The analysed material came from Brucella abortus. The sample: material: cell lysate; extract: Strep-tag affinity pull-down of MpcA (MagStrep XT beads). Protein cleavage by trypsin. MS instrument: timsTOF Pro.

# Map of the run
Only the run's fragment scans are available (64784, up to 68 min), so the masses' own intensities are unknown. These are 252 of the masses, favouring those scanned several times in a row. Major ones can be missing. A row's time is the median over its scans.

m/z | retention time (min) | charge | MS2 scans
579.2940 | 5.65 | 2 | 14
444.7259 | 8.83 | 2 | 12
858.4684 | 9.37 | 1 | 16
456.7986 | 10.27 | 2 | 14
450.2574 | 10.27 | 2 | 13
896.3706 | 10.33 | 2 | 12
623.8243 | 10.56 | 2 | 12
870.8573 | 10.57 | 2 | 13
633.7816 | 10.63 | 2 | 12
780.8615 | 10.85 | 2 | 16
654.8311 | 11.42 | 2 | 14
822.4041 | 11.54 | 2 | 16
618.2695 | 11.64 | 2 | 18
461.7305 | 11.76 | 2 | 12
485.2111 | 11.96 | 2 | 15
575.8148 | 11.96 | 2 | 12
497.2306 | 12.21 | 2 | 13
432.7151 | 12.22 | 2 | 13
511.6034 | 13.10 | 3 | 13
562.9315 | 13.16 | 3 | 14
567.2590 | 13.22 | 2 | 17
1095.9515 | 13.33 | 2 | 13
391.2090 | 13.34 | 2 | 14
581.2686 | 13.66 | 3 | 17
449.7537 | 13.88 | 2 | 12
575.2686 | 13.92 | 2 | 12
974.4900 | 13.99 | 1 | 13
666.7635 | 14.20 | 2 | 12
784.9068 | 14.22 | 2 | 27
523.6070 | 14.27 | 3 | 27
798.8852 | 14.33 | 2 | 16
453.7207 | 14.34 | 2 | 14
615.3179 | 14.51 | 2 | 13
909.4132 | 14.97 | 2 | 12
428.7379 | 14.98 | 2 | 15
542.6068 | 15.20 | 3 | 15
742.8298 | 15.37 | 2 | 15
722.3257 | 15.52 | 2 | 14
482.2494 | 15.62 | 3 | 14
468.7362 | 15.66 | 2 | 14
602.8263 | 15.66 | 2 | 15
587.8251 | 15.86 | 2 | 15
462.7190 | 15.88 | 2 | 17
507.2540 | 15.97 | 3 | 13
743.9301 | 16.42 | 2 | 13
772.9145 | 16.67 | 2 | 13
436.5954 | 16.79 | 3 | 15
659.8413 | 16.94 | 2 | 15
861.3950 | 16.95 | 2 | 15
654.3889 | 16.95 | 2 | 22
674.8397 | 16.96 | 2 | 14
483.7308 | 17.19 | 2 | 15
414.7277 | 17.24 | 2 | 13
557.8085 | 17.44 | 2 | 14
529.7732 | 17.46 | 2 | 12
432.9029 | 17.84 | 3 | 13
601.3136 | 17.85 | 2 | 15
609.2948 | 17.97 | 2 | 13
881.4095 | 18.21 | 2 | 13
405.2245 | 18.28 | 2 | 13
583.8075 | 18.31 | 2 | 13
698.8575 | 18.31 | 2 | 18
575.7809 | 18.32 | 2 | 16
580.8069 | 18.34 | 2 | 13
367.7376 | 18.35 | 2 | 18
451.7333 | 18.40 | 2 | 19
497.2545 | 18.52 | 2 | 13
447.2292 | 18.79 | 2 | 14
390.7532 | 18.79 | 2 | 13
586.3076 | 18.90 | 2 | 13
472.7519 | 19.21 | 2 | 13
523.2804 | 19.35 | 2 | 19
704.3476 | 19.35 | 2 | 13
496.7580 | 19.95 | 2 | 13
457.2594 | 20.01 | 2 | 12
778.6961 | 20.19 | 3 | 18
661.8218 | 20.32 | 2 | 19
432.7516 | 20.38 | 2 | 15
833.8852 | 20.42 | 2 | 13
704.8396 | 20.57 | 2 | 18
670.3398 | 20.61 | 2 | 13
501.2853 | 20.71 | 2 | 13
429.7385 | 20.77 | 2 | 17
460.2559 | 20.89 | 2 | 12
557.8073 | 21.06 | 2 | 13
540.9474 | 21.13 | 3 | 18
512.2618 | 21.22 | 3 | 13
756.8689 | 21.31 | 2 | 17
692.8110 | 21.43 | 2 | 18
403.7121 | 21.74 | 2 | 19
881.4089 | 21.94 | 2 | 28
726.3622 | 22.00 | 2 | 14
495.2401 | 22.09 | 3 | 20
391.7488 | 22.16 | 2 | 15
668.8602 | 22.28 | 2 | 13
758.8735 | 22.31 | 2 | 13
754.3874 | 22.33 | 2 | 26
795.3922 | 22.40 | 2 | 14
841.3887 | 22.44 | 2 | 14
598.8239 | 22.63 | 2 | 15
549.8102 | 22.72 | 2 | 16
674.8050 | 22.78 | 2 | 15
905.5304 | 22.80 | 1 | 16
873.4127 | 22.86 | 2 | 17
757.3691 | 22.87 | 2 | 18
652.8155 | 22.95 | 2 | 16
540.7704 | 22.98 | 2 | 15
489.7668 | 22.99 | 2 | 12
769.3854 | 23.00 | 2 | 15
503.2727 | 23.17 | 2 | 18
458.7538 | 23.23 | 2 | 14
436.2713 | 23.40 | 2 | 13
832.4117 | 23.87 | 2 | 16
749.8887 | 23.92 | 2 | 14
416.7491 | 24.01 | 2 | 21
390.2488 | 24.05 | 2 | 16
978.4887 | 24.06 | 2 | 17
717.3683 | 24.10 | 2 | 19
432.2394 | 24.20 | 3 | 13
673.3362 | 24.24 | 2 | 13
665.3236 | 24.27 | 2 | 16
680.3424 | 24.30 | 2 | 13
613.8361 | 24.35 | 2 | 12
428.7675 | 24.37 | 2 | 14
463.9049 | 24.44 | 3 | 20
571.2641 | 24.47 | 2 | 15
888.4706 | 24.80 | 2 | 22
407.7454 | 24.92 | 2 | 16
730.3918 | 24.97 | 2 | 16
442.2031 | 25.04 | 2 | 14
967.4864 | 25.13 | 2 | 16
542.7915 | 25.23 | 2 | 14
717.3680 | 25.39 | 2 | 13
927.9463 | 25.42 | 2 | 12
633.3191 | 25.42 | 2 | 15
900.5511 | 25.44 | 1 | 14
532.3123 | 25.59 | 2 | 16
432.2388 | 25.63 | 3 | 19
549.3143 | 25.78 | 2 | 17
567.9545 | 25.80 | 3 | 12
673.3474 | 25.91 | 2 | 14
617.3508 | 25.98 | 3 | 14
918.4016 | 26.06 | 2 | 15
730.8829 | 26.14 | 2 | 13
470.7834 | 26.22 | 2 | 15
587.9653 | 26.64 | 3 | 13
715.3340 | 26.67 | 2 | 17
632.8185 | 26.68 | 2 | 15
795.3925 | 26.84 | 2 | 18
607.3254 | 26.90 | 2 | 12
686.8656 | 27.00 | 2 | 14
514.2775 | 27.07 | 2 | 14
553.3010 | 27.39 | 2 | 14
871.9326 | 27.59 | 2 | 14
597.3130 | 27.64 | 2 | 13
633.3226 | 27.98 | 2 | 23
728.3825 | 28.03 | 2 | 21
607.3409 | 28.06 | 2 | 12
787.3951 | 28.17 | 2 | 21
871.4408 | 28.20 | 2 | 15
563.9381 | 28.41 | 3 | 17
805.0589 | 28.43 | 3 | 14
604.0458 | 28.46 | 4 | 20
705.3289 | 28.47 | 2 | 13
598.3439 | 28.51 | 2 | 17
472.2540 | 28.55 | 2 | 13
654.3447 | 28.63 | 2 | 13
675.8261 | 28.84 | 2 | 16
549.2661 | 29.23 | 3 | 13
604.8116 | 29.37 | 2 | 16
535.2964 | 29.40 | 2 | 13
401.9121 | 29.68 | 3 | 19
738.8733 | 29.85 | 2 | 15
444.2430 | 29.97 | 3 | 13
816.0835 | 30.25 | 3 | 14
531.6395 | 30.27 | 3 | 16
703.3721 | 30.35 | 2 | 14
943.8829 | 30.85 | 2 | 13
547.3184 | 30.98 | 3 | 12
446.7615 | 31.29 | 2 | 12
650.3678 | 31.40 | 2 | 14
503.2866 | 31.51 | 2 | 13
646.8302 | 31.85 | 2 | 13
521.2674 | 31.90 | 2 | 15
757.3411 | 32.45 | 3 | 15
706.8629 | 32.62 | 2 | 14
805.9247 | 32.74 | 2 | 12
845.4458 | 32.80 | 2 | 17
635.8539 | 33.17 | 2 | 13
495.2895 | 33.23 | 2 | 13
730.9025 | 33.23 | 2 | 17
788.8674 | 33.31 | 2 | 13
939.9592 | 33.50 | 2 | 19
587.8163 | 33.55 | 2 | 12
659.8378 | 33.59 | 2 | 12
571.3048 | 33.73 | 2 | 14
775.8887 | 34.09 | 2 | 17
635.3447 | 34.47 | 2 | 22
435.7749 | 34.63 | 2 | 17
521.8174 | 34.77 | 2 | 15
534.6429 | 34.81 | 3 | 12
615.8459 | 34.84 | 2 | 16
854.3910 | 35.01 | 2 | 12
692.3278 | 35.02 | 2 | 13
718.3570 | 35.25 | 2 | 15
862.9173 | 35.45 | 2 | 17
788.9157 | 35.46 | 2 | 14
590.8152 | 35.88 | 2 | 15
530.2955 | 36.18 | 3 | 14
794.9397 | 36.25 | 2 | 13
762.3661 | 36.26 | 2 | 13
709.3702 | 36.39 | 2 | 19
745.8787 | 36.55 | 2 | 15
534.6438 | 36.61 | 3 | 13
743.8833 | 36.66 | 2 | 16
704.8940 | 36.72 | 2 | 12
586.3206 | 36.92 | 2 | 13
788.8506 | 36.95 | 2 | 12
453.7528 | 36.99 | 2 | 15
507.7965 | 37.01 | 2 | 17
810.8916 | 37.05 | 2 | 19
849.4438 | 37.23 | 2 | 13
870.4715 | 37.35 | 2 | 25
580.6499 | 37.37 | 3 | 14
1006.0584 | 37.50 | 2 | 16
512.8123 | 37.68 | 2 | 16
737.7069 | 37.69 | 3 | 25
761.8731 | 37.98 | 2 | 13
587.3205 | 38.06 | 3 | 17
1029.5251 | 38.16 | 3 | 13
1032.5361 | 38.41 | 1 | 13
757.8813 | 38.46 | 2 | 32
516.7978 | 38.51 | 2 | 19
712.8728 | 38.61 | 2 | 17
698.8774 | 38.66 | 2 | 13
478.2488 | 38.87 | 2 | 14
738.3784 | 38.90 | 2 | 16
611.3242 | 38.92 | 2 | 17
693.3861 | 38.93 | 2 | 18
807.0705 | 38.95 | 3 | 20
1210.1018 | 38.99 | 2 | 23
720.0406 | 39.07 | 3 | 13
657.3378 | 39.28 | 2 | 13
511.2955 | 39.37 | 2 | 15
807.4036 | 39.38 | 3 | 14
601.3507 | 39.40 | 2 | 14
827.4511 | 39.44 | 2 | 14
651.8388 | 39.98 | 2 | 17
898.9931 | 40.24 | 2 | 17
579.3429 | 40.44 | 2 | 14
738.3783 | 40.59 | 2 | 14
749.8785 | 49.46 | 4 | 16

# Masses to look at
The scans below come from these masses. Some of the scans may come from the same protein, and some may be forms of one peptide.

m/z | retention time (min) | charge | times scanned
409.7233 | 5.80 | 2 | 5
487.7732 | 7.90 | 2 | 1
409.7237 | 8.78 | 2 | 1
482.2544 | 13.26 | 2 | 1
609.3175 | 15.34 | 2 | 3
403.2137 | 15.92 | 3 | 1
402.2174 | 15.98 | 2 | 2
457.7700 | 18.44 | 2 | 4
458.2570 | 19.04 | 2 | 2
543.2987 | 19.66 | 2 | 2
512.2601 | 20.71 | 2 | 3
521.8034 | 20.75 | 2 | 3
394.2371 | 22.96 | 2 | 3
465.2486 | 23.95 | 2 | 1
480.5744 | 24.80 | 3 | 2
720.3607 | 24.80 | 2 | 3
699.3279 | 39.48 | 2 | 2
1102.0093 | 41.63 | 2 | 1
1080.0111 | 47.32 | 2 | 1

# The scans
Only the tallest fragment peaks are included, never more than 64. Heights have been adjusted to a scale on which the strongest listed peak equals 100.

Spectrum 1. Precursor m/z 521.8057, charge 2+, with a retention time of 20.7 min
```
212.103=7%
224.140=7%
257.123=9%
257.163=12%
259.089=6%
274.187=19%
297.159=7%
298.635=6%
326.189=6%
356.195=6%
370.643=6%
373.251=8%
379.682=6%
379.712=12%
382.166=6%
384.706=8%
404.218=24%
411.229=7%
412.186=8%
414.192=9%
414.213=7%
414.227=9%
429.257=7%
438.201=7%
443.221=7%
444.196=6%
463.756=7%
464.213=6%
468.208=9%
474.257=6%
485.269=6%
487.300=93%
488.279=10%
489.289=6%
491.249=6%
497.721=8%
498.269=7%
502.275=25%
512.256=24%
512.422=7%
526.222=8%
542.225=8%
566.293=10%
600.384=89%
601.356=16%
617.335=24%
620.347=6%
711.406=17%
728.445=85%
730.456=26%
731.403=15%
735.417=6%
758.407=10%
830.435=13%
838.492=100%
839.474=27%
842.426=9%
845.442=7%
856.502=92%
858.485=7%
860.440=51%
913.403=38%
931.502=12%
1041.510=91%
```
Peak annotations: 274.187 y2, 373.251 y3, 487.300 y4, 600.384 y5, 728.445 y6, 856.502 y7, 443.221 b4, 257.163 y2-NH3, 839.474 y7-NH3, 297.159 b3-H2O, 356.195 internal-VQQ
Ranked matches:
1. SVQQINVVR (confidence 99%)
Protein: Phosphate-specific transport system accessory protein PhoU (phoU, Q57AC1)

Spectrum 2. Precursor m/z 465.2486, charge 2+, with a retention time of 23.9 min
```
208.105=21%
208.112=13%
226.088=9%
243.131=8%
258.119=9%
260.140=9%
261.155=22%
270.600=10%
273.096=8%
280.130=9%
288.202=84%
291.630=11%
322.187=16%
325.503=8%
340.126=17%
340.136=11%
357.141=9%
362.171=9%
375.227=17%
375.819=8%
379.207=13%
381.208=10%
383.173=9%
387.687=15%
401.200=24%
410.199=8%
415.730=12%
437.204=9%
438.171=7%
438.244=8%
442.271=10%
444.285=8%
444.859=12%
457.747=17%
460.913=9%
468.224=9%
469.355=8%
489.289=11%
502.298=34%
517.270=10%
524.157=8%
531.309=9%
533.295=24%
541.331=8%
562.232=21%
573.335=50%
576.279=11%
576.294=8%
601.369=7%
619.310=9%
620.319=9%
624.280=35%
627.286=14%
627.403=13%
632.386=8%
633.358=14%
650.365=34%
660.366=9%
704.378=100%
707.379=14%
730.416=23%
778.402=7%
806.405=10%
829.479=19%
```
Peak annotations: 288.202 y2, 502.298 y4, 573.335 y5, 704.378 y6, 208.105 b2-H2O, 340.136 b3-NH3, 624.280 b6-H2O
Ranked matches:
1. QPMAVDLR (confidence 99%)
Protein: Phosphate-specific transport system accessory protein PhoU (phoU, Q57AC1)

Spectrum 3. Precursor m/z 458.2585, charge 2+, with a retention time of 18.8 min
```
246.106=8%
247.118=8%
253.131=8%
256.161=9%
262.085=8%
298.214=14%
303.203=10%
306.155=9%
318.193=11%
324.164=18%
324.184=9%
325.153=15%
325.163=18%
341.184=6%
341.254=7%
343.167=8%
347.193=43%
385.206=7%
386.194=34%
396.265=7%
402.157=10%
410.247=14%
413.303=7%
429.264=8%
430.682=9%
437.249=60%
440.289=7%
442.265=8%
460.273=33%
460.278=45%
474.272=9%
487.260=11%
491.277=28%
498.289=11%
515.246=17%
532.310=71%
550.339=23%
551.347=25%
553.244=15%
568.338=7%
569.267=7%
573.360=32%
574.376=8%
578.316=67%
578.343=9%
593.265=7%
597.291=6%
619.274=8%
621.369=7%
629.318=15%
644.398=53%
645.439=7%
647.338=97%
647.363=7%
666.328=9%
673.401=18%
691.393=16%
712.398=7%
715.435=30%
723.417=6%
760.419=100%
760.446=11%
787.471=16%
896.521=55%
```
Peak annotations: 347.193 y3, 460.278 y4, 573.360 y5, 644.398 y6, 715.435 y7, 568.338 b6, 442.265 y4-H2O, 253.131 b3-H2O, 324.164 b4-H2O, 325.153 b4-NH3, 437.249 b5-H2O, 550.339 b6-H2O, 621.369 b7-H2O, 298.214 internal-AIL, 551.347 b6-H2O 13C
Ranked matches:
1. QAAAILAEK at M+1 (confidence 85%)
Protein: MaeB, NADP-dependent malic enzyme (maeB, Q57DB2)

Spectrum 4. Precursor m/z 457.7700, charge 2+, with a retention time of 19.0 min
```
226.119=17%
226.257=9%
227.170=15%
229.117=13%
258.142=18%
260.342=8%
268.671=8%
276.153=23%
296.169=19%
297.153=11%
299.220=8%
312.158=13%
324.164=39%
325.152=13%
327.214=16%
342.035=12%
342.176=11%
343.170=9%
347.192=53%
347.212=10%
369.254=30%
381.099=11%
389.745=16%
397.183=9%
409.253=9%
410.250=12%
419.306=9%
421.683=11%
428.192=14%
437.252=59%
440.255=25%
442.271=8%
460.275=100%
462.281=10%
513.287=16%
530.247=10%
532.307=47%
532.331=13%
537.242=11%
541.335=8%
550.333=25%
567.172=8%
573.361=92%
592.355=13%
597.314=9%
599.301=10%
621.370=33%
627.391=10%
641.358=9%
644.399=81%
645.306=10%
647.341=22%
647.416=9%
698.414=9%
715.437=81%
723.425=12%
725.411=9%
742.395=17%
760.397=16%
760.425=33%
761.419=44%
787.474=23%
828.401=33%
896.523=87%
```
Peak annotations: 276.153 y2, 347.192 y3, 460.275 y4, 573.361 y5, 644.399 y6, 715.437 y7, 342.176 b4, 258.142 y2-H2O, 442.271 y4-H2O, 698.414 y7-NH3, 324.164 b4-H2O, 325.152 b4-NH3, 437.252 b5-H2O, 550.333 b6-H2O, 621.370 b7-H2O
Ranked matches:
1. QAAAILAEK (confidence 99%)
Protein: MaeB, NADP-dependent malic enzyme (maeB, Q57DB2)

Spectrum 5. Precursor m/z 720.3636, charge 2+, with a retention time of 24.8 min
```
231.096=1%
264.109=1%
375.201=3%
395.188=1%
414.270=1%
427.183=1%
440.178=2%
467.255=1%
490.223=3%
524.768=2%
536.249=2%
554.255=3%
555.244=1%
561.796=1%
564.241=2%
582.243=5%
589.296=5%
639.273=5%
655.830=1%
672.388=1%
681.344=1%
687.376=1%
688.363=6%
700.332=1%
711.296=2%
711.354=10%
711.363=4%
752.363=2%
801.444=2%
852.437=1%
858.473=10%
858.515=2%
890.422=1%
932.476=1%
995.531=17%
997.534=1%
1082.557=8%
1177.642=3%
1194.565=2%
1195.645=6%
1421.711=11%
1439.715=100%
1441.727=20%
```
Peak annotations: 375.201 y3, 490.223 y4, 589.296 y5, 688.363 y6, 801.444 y7, 858.473 y8, 995.531 y9, 1082.557 y10, 1195.645 y11, 655.830 y12 2+, 582.243 b5, 639.273 b6, 752.363 b7, 1194.565 b11, 1177.642 y11-H2O, 427.183 b4-H2O, 564.241 b5-H2O, 932.476 b9-H2O, 554.255 a5, 711.354 p-H2O 2+, 1439.715 p
Ranked matches:
1. EDLSHGIVVDEAR (confidence 99%)
Protein: Phosphate-specific transport system accessory protein PhoU (phoU, Q57AC1)

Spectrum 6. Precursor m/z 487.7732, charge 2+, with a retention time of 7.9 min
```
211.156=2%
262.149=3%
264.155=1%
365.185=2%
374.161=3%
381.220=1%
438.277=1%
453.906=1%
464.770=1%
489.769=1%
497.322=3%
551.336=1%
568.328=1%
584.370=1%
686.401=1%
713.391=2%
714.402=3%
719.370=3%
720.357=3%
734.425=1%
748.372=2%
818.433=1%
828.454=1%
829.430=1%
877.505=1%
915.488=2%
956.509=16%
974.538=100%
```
Peak annotations: 262.149 y2, 719.370 y7, 818.433 y8, 497.322 b5, 713.391 b7, 374.161 y3-NH3, 381.220 b4-NH3, 974.538 p
Ranked matches:
1. RVAAVSESR (confidence 90%)
Protein: Phosphate-specific transport system accessory protein PhoU (phoU, Q57AC1)

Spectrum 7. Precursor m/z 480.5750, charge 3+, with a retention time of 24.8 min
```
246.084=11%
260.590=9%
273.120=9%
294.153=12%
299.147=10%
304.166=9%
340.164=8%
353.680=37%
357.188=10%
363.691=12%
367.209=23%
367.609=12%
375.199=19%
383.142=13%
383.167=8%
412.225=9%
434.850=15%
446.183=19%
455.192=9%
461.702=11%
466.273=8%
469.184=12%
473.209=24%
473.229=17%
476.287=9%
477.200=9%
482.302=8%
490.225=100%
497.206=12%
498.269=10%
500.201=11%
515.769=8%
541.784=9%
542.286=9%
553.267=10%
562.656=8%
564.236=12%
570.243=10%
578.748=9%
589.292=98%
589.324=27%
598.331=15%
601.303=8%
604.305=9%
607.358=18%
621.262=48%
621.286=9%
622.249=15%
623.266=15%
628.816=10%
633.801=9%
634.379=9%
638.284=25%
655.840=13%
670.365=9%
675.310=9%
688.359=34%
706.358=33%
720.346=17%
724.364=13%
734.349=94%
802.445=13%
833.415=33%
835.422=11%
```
The same neutral mass as scan 5, in a different charge state and at about the same time. Recurring here: that scan's y3, y4, y5, y6 and y12 2+.
Peak annotations: 375.199 y3, 490.225 y4, 589.292 y5, 688.359 y6, 498.269 y9 2+, 541.784 y10 2+, 598.331 y11 2+, 655.840 y12 2+, 357.188 y3-H2O, 670.365 y6-H2O, 589.324 y11-H2O 2+, 564.236 b5-H2O, 621.262 b6-H2O, 734.349 b7-H2O, 833.415 b8-H2O, 542.286 y10 2+ 13C
Ranked matches:
1. EDLSHGIVVDEAR (confidence 99%)
Protein: Phosphate-specific transport system accessory protein PhoU (phoU, Q57AC1)

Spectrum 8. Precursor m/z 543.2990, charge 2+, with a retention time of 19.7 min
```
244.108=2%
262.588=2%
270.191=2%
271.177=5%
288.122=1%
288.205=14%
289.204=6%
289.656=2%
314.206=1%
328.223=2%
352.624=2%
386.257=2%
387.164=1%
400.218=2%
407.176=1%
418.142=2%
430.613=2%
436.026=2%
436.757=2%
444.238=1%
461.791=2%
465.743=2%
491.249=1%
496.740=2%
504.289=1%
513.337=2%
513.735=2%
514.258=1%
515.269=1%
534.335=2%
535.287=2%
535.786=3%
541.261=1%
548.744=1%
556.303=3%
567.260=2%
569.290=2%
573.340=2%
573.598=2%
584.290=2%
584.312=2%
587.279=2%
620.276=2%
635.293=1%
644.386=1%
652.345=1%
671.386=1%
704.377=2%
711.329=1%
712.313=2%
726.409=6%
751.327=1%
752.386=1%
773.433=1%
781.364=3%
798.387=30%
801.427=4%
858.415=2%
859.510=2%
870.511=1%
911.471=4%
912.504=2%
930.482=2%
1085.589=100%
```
Compared with scan 2, the neutral mass is about 156.10 Da heavier. Shared peaks include that scan's y2, y5 and y6.
Peak annotations: 288.205 y2, 573.340 y5, 704.377 y6, 801.427 y7, 584.290 b5, 798.387 b7, 911.471 b8, 270.191 y2-H2O, 271.177 y2-NH3, 556.303 y5-NH3, 567.260 b5-NH3, 781.364 b7-NH3, 1085.589 p
Ranked matches:
1. RQPMAVDLR (confidence 99%)
Protein: Phosphate-specific transport system accessory protein PhoU (phoU, Q57AC1)

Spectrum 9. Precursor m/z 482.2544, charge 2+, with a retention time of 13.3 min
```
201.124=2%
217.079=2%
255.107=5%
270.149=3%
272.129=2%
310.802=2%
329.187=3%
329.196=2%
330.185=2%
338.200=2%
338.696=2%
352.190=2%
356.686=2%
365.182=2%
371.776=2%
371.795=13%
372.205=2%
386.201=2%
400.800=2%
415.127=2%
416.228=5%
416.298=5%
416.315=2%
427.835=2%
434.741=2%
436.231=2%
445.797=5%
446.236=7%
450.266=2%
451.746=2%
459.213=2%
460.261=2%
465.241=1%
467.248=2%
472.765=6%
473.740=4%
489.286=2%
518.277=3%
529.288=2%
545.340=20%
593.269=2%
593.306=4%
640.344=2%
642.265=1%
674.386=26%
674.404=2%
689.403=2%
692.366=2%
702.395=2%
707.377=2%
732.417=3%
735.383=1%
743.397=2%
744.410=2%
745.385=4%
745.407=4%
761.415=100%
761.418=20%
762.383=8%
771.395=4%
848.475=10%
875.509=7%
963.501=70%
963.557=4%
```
Peak annotations: 446.236 y4, 593.306 y5, 692.366 y6, 848.475 y7, 518.277 b4, 416.228 y7-NH3 2+, 255.107 b2-NH3, 473.740 p-NH3 2+, 963.501 p
Ranked matches:
1. DRVFPSSR (confidence 90%)
Protein: MaeB, NADP-dependent malic enzyme (maeB, Q57DB2)

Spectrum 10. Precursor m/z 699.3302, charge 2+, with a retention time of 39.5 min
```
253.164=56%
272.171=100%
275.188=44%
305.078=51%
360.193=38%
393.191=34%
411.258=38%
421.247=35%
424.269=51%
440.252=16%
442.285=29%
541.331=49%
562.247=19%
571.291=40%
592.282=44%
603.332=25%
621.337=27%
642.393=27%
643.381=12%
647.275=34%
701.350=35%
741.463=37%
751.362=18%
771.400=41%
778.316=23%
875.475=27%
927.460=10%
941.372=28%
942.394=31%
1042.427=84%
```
Peak annotations: 272.171 y2, 647.275 y5, 778.316 y6, 941.372 y7, 1042.427 y8, 751.362 b6
Ranked matches:
1. ELLTYMMEDPR (confidence 99%)
Protein: Phosphate-specific transport system accessory protein PhoU (phoU, Q57AC1)

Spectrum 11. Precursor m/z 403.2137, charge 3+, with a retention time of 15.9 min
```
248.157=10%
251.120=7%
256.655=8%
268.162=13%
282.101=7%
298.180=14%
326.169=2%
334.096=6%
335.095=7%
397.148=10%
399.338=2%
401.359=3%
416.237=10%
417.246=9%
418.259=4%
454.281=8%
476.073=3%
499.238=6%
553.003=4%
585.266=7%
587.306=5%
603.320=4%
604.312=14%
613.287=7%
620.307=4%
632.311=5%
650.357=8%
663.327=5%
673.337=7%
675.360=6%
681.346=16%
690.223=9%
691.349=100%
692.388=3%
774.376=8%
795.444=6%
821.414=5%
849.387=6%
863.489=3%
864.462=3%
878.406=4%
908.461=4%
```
Peak annotations: nothing assigned
Ranked matches: not identified

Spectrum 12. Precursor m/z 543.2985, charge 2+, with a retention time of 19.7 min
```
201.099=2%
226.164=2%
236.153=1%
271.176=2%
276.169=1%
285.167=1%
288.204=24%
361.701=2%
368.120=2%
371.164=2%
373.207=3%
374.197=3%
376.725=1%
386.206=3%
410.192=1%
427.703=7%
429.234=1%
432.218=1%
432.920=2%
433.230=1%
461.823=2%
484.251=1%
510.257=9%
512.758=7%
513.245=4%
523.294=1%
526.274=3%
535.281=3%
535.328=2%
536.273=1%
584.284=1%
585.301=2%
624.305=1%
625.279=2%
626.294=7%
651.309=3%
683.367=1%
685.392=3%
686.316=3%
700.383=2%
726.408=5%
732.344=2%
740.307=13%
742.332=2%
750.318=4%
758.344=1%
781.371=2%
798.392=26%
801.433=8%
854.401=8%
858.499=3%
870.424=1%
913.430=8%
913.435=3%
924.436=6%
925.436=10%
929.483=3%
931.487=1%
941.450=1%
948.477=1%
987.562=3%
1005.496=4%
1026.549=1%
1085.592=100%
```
Same precursor as scan 8 and at about the same time. Recurring here: scan 8's b7, y2 and y7.
Peak annotations: 288.204 y2, 801.433 y7, 929.483 y8, 285.167 b2, 683.367 b6, 798.392 b7, 271.176 y2-NH3, 386.206 y3-NH3, 781.371 b7-NH3, 1085.592 p
Ranked matches:
1. RQPMAVDLR (confidence 95%)
Protein: Phosphate-specific transport system accessory protein PhoU (phoU, Q57AC1)

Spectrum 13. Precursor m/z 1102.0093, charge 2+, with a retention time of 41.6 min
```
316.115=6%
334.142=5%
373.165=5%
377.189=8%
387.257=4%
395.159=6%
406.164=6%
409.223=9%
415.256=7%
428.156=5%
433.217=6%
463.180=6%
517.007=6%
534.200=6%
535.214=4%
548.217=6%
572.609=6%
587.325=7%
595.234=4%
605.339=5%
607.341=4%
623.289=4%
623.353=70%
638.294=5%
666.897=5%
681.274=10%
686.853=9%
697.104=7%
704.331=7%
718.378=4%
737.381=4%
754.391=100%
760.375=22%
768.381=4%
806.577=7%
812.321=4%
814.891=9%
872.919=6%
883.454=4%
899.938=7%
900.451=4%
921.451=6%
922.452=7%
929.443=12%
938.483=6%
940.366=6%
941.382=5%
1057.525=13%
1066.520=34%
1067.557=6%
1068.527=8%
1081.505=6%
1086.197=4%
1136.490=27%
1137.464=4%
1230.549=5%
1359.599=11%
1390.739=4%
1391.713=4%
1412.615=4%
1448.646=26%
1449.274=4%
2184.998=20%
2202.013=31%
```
Peak annotations: nothing assigned
Ranked matches: no confident match
Seems to contain ions of: HAISTIMPSQPVQMFEGEEA, charge 2, m/z 1101.51; its peaks: 409.223 b4, 623.353 b6, 681.274 y6, 754.391 b7, 940.366 y8, 1136.490 y10

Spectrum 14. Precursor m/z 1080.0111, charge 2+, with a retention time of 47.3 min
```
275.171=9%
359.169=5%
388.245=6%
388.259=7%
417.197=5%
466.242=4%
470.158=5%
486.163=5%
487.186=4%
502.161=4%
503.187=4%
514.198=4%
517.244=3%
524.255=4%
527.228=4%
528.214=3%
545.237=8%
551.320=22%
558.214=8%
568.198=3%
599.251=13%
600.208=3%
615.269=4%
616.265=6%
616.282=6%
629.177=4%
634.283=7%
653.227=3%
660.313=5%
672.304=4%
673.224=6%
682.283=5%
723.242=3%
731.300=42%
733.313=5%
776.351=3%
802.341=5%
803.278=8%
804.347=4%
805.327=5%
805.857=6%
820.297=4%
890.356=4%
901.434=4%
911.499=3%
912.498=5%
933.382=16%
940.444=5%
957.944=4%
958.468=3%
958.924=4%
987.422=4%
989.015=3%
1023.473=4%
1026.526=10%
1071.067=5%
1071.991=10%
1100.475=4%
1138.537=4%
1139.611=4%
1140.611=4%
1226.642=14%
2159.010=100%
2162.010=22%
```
Peak annotations: nothing assigned
Ranked matches: unassigned

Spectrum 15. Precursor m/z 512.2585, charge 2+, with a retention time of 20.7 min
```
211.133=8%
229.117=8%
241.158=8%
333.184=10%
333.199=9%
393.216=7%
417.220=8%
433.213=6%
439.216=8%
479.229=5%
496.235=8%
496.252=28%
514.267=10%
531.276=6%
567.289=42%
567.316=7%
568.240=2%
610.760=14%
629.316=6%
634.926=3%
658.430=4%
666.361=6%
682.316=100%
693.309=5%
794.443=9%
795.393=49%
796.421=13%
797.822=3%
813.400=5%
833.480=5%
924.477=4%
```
Peak annotations: 333.184 y3, 496.252 y4, 567.289 y5, 682.316 y6, 795.393 y7, 229.117 b2, 479.229 y4-NH3, 439.216 b4-H2O
Ranked matches:
1. EVLDAYASR (confidence 99%)
Protein: Phosphate-specific transport system accessory protein PhoU (phoU, Q57AC1)

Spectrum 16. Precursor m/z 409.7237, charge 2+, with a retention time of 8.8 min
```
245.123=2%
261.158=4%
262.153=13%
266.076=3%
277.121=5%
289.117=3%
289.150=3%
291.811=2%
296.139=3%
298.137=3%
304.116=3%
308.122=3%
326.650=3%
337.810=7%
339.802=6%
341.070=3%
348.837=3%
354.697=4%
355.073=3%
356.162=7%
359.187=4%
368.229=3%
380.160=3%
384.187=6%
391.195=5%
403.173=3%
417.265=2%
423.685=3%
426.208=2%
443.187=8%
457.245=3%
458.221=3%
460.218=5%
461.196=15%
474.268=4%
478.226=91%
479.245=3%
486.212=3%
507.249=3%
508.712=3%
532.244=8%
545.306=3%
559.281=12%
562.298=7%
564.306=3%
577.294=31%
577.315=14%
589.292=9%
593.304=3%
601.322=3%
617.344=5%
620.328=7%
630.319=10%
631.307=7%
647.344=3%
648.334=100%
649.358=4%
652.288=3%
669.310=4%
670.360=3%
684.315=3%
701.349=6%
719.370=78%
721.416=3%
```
Peak annotations: 262.153 y2, 391.195 y3, 478.226 y4, 577.294 y5, 289.150 y5 2+, 648.334 y6, 719.370 y7, 245.123 y2-NH3, 460.218 y4-H2O, 461.196 y4-NH3, 559.281 y5-H2O, 630.319 y6-H2O, 631.307 y6-NH3, 701.349 y7-H2O, 304.116 internal-SES
Ranked matches:
1. VAAVSESR (confidence 99%)
Protein: Phosphate-specific transport system accessory protein PhoU (phoU, Q57AC1)

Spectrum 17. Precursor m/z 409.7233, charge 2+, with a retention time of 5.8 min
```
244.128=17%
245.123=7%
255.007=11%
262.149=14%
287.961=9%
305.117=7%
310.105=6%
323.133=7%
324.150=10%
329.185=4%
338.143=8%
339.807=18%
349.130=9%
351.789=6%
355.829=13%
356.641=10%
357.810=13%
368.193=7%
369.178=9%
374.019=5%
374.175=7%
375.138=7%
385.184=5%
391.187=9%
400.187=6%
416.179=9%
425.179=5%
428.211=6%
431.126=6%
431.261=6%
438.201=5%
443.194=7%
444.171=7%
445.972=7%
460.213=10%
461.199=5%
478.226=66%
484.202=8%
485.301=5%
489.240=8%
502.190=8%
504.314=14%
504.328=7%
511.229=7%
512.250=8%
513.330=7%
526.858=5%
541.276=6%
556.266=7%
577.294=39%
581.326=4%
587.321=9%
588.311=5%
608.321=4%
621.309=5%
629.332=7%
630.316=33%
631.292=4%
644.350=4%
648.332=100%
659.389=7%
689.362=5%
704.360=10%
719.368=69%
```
The same precursor as scan 16, but 3 min earlier. Recurring here: that scan's y2, y4, y5, y6 and y7.
Peak annotations: 262.149 y2, 478.226 y4, 577.294 y5, 648.332 y6, 719.368 y7, 245.123 y2-NH3, 460.213 y4-H2O, 461.199 y4-NH3, 630.316 y6-H2O, 329.185 internal-AAVS
Ranked matches:
1. VAAVSESR (confidence 99%)
Protein: Phosphate-specific transport system accessory protein PhoU (phoU, Q57AC1)

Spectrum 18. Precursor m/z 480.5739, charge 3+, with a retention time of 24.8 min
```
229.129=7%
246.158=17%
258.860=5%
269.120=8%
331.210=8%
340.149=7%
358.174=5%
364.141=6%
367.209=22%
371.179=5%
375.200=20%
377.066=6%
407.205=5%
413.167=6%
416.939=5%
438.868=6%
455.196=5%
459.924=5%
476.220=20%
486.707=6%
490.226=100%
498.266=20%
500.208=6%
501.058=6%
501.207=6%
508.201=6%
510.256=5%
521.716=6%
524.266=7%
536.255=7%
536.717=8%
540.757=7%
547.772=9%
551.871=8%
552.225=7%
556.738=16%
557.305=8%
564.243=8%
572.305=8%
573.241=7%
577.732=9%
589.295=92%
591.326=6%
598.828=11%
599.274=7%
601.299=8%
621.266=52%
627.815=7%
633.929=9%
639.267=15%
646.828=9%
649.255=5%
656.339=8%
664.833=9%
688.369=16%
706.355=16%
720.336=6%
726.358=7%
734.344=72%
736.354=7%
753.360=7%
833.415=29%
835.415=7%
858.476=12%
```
Same precursor as scan 7 and at about the same time. Recurring here: that scan's y3, y4, y5, y6 and y9 2+.
Peak annotations: 246.158 y2, 375.200 y3, 490.226 y4, 589.295 y5, 688.369 y6, 858.476 y8, 498.266 y9 2+, 639.267 b6, 229.129 y2-NH3, 358.174 y3-NH3, 646.828 y12-H2O 2+, 340.149 b3-H2O, 564.243 b5-H2O, 621.266 b6-H2O, 734.344 b7-H2O, 833.415 b8-H2O, 524.266 b10-H2O 2+
Ranked matches:
1. EDLSHGIVVDEAR (confidence 99%)
Protein: Phosphate-specific transport system accessory protein PhoU (phoU, Q57AC1)

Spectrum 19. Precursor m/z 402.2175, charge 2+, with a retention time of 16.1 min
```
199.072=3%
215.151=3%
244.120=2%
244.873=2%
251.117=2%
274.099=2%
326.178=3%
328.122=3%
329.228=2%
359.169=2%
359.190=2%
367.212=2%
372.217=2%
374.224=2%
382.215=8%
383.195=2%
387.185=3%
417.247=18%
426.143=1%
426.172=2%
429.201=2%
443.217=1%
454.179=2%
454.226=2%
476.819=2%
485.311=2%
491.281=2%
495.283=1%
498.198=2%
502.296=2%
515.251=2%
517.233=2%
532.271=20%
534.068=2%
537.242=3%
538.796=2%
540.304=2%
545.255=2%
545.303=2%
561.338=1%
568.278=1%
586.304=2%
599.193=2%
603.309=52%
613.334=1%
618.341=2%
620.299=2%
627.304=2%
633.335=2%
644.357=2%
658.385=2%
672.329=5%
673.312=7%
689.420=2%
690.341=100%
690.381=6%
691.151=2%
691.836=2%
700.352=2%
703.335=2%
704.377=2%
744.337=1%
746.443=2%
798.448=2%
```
Peak annotations: 417.247 y3, 532.271 y4, 603.309 y5, 690.341 y6, 387.185 b4, 515.251 y4-NH3, 672.329 y6-H2O, 673.312 y6-NH3, 359.190 a4
Ranked matches:
1. ISADLER (confidence 99%)
Protein: Phosphate-specific transport system accessory protein PhoU (phoU, Q57AC1)

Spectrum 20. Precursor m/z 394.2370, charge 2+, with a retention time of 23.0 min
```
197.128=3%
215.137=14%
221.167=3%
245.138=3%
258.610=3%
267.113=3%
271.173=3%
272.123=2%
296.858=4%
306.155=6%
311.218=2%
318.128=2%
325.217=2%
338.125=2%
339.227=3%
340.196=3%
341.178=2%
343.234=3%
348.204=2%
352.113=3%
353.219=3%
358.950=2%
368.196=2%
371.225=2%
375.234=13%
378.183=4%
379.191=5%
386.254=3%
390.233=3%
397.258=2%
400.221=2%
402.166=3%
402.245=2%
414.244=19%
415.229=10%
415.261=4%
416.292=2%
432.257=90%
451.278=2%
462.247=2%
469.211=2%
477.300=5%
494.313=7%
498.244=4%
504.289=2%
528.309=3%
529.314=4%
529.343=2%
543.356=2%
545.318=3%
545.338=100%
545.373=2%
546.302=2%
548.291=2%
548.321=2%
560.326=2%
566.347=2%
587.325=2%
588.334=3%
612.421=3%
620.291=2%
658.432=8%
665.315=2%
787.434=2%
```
Peak annotations: 375.234 y3, 432.257 y4, 545.338 y5, 658.432 y6, 271.173 y2-NH3, 414.244 y4-H2O, 415.229 y4-NH3, 528.309 y5-NH3, 215.137 a2
Ranked matches:
1. EIIGSIR (confidence 98%)
Protein: Phosphate-specific transport system accessory protein PhoU (phoU, Q57AC1)

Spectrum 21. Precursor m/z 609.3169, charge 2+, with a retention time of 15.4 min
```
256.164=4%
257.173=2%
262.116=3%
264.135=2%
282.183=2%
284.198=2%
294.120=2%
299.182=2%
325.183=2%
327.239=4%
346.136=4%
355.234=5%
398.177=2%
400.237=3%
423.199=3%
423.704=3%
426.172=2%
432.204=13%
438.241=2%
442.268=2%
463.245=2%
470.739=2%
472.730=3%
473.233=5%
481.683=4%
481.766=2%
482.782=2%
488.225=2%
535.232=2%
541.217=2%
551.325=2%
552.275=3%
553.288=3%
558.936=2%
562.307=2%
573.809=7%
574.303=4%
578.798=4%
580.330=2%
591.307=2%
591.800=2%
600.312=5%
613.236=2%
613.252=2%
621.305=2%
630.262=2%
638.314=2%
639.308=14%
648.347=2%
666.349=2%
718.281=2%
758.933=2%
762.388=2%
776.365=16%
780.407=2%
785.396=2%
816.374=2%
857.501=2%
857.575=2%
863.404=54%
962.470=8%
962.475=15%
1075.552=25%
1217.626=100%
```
Peak annotations: 438.241 y4, 552.275 y5, 639.308 y6, 776.365 y7, 863.404 y8, 432.204 y8 2+, 962.470 y9, 1075.552 y10, 573.809 y11 2+, 256.164 b3, 355.234 b4, 442.268 b5, 666.349 b7, 780.407 b8, 621.305 y6-H2O, 423.199 y8-H2O 2+, 472.730 y9-H2O 2+, 473.233 y9-NH3 2+, 648.347 b7-H2O, 762.388 b8-H2O, 327.239 a4, 600.312 p-H2O 2+, 1217.626 p, 284.198 internal-ALV, 426.172 internal-SHSN
Ranked matches:
1. AALVSHSNFGSK (confidence 99%)
Protein: MaeB, NADP-dependent malic enzyme (maeB, Q57DB2)

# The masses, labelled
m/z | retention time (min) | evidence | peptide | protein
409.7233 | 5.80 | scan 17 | VAAVSESR | phoU
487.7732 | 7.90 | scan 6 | RVAAVSESR | phoU
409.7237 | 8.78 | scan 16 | VAAVSESR | phoU
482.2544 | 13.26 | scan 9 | DRVFPSSR | maeB
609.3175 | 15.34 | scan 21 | AALVSHSNFGSK | maeB
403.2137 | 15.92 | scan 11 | unlabelled | -
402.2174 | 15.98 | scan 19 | ISADLER | phoU
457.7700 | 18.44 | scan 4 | QAAAILAEK | maeB
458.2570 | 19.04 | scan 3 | QAAAILAEK at M+1 | maeB
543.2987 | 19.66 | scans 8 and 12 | RQPMAVDLR | phoU
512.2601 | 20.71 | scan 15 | EVLDAYASR | phoU
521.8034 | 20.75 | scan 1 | SVQQINVVR | phoU
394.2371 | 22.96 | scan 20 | EIIGSIR | phoU
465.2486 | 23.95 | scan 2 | QPMAVDLR | phoU
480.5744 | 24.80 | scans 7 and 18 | EDLSHGIVVDEAR | phoU
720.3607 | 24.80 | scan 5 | EDLSHGIVVDEAR | phoU
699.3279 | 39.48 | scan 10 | ELLTYMMEDPR | phoU
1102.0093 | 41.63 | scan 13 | unlabelled | -
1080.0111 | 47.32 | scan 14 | unlabelled | -

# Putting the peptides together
- Scans 1, 2, 5, 6, 7, 8, 10, 12, 15, 16, 17, 18, 19 and 20: 10 peptides of Phosphate-specific transport system accessory protein PhoU (phoU, Q57AC1). These scans cover residues 75-97, 108-116, 138-155, 171-181 and 226-238 of its 240 residues.
- Scans 3, 4, 9 and 21: 3 peptides of MaeB, NADP-dependent malic enzyme (maeB, Q57DB2). These scans cover residues 639-650, 660-668 and 690-697 of its 774 residues.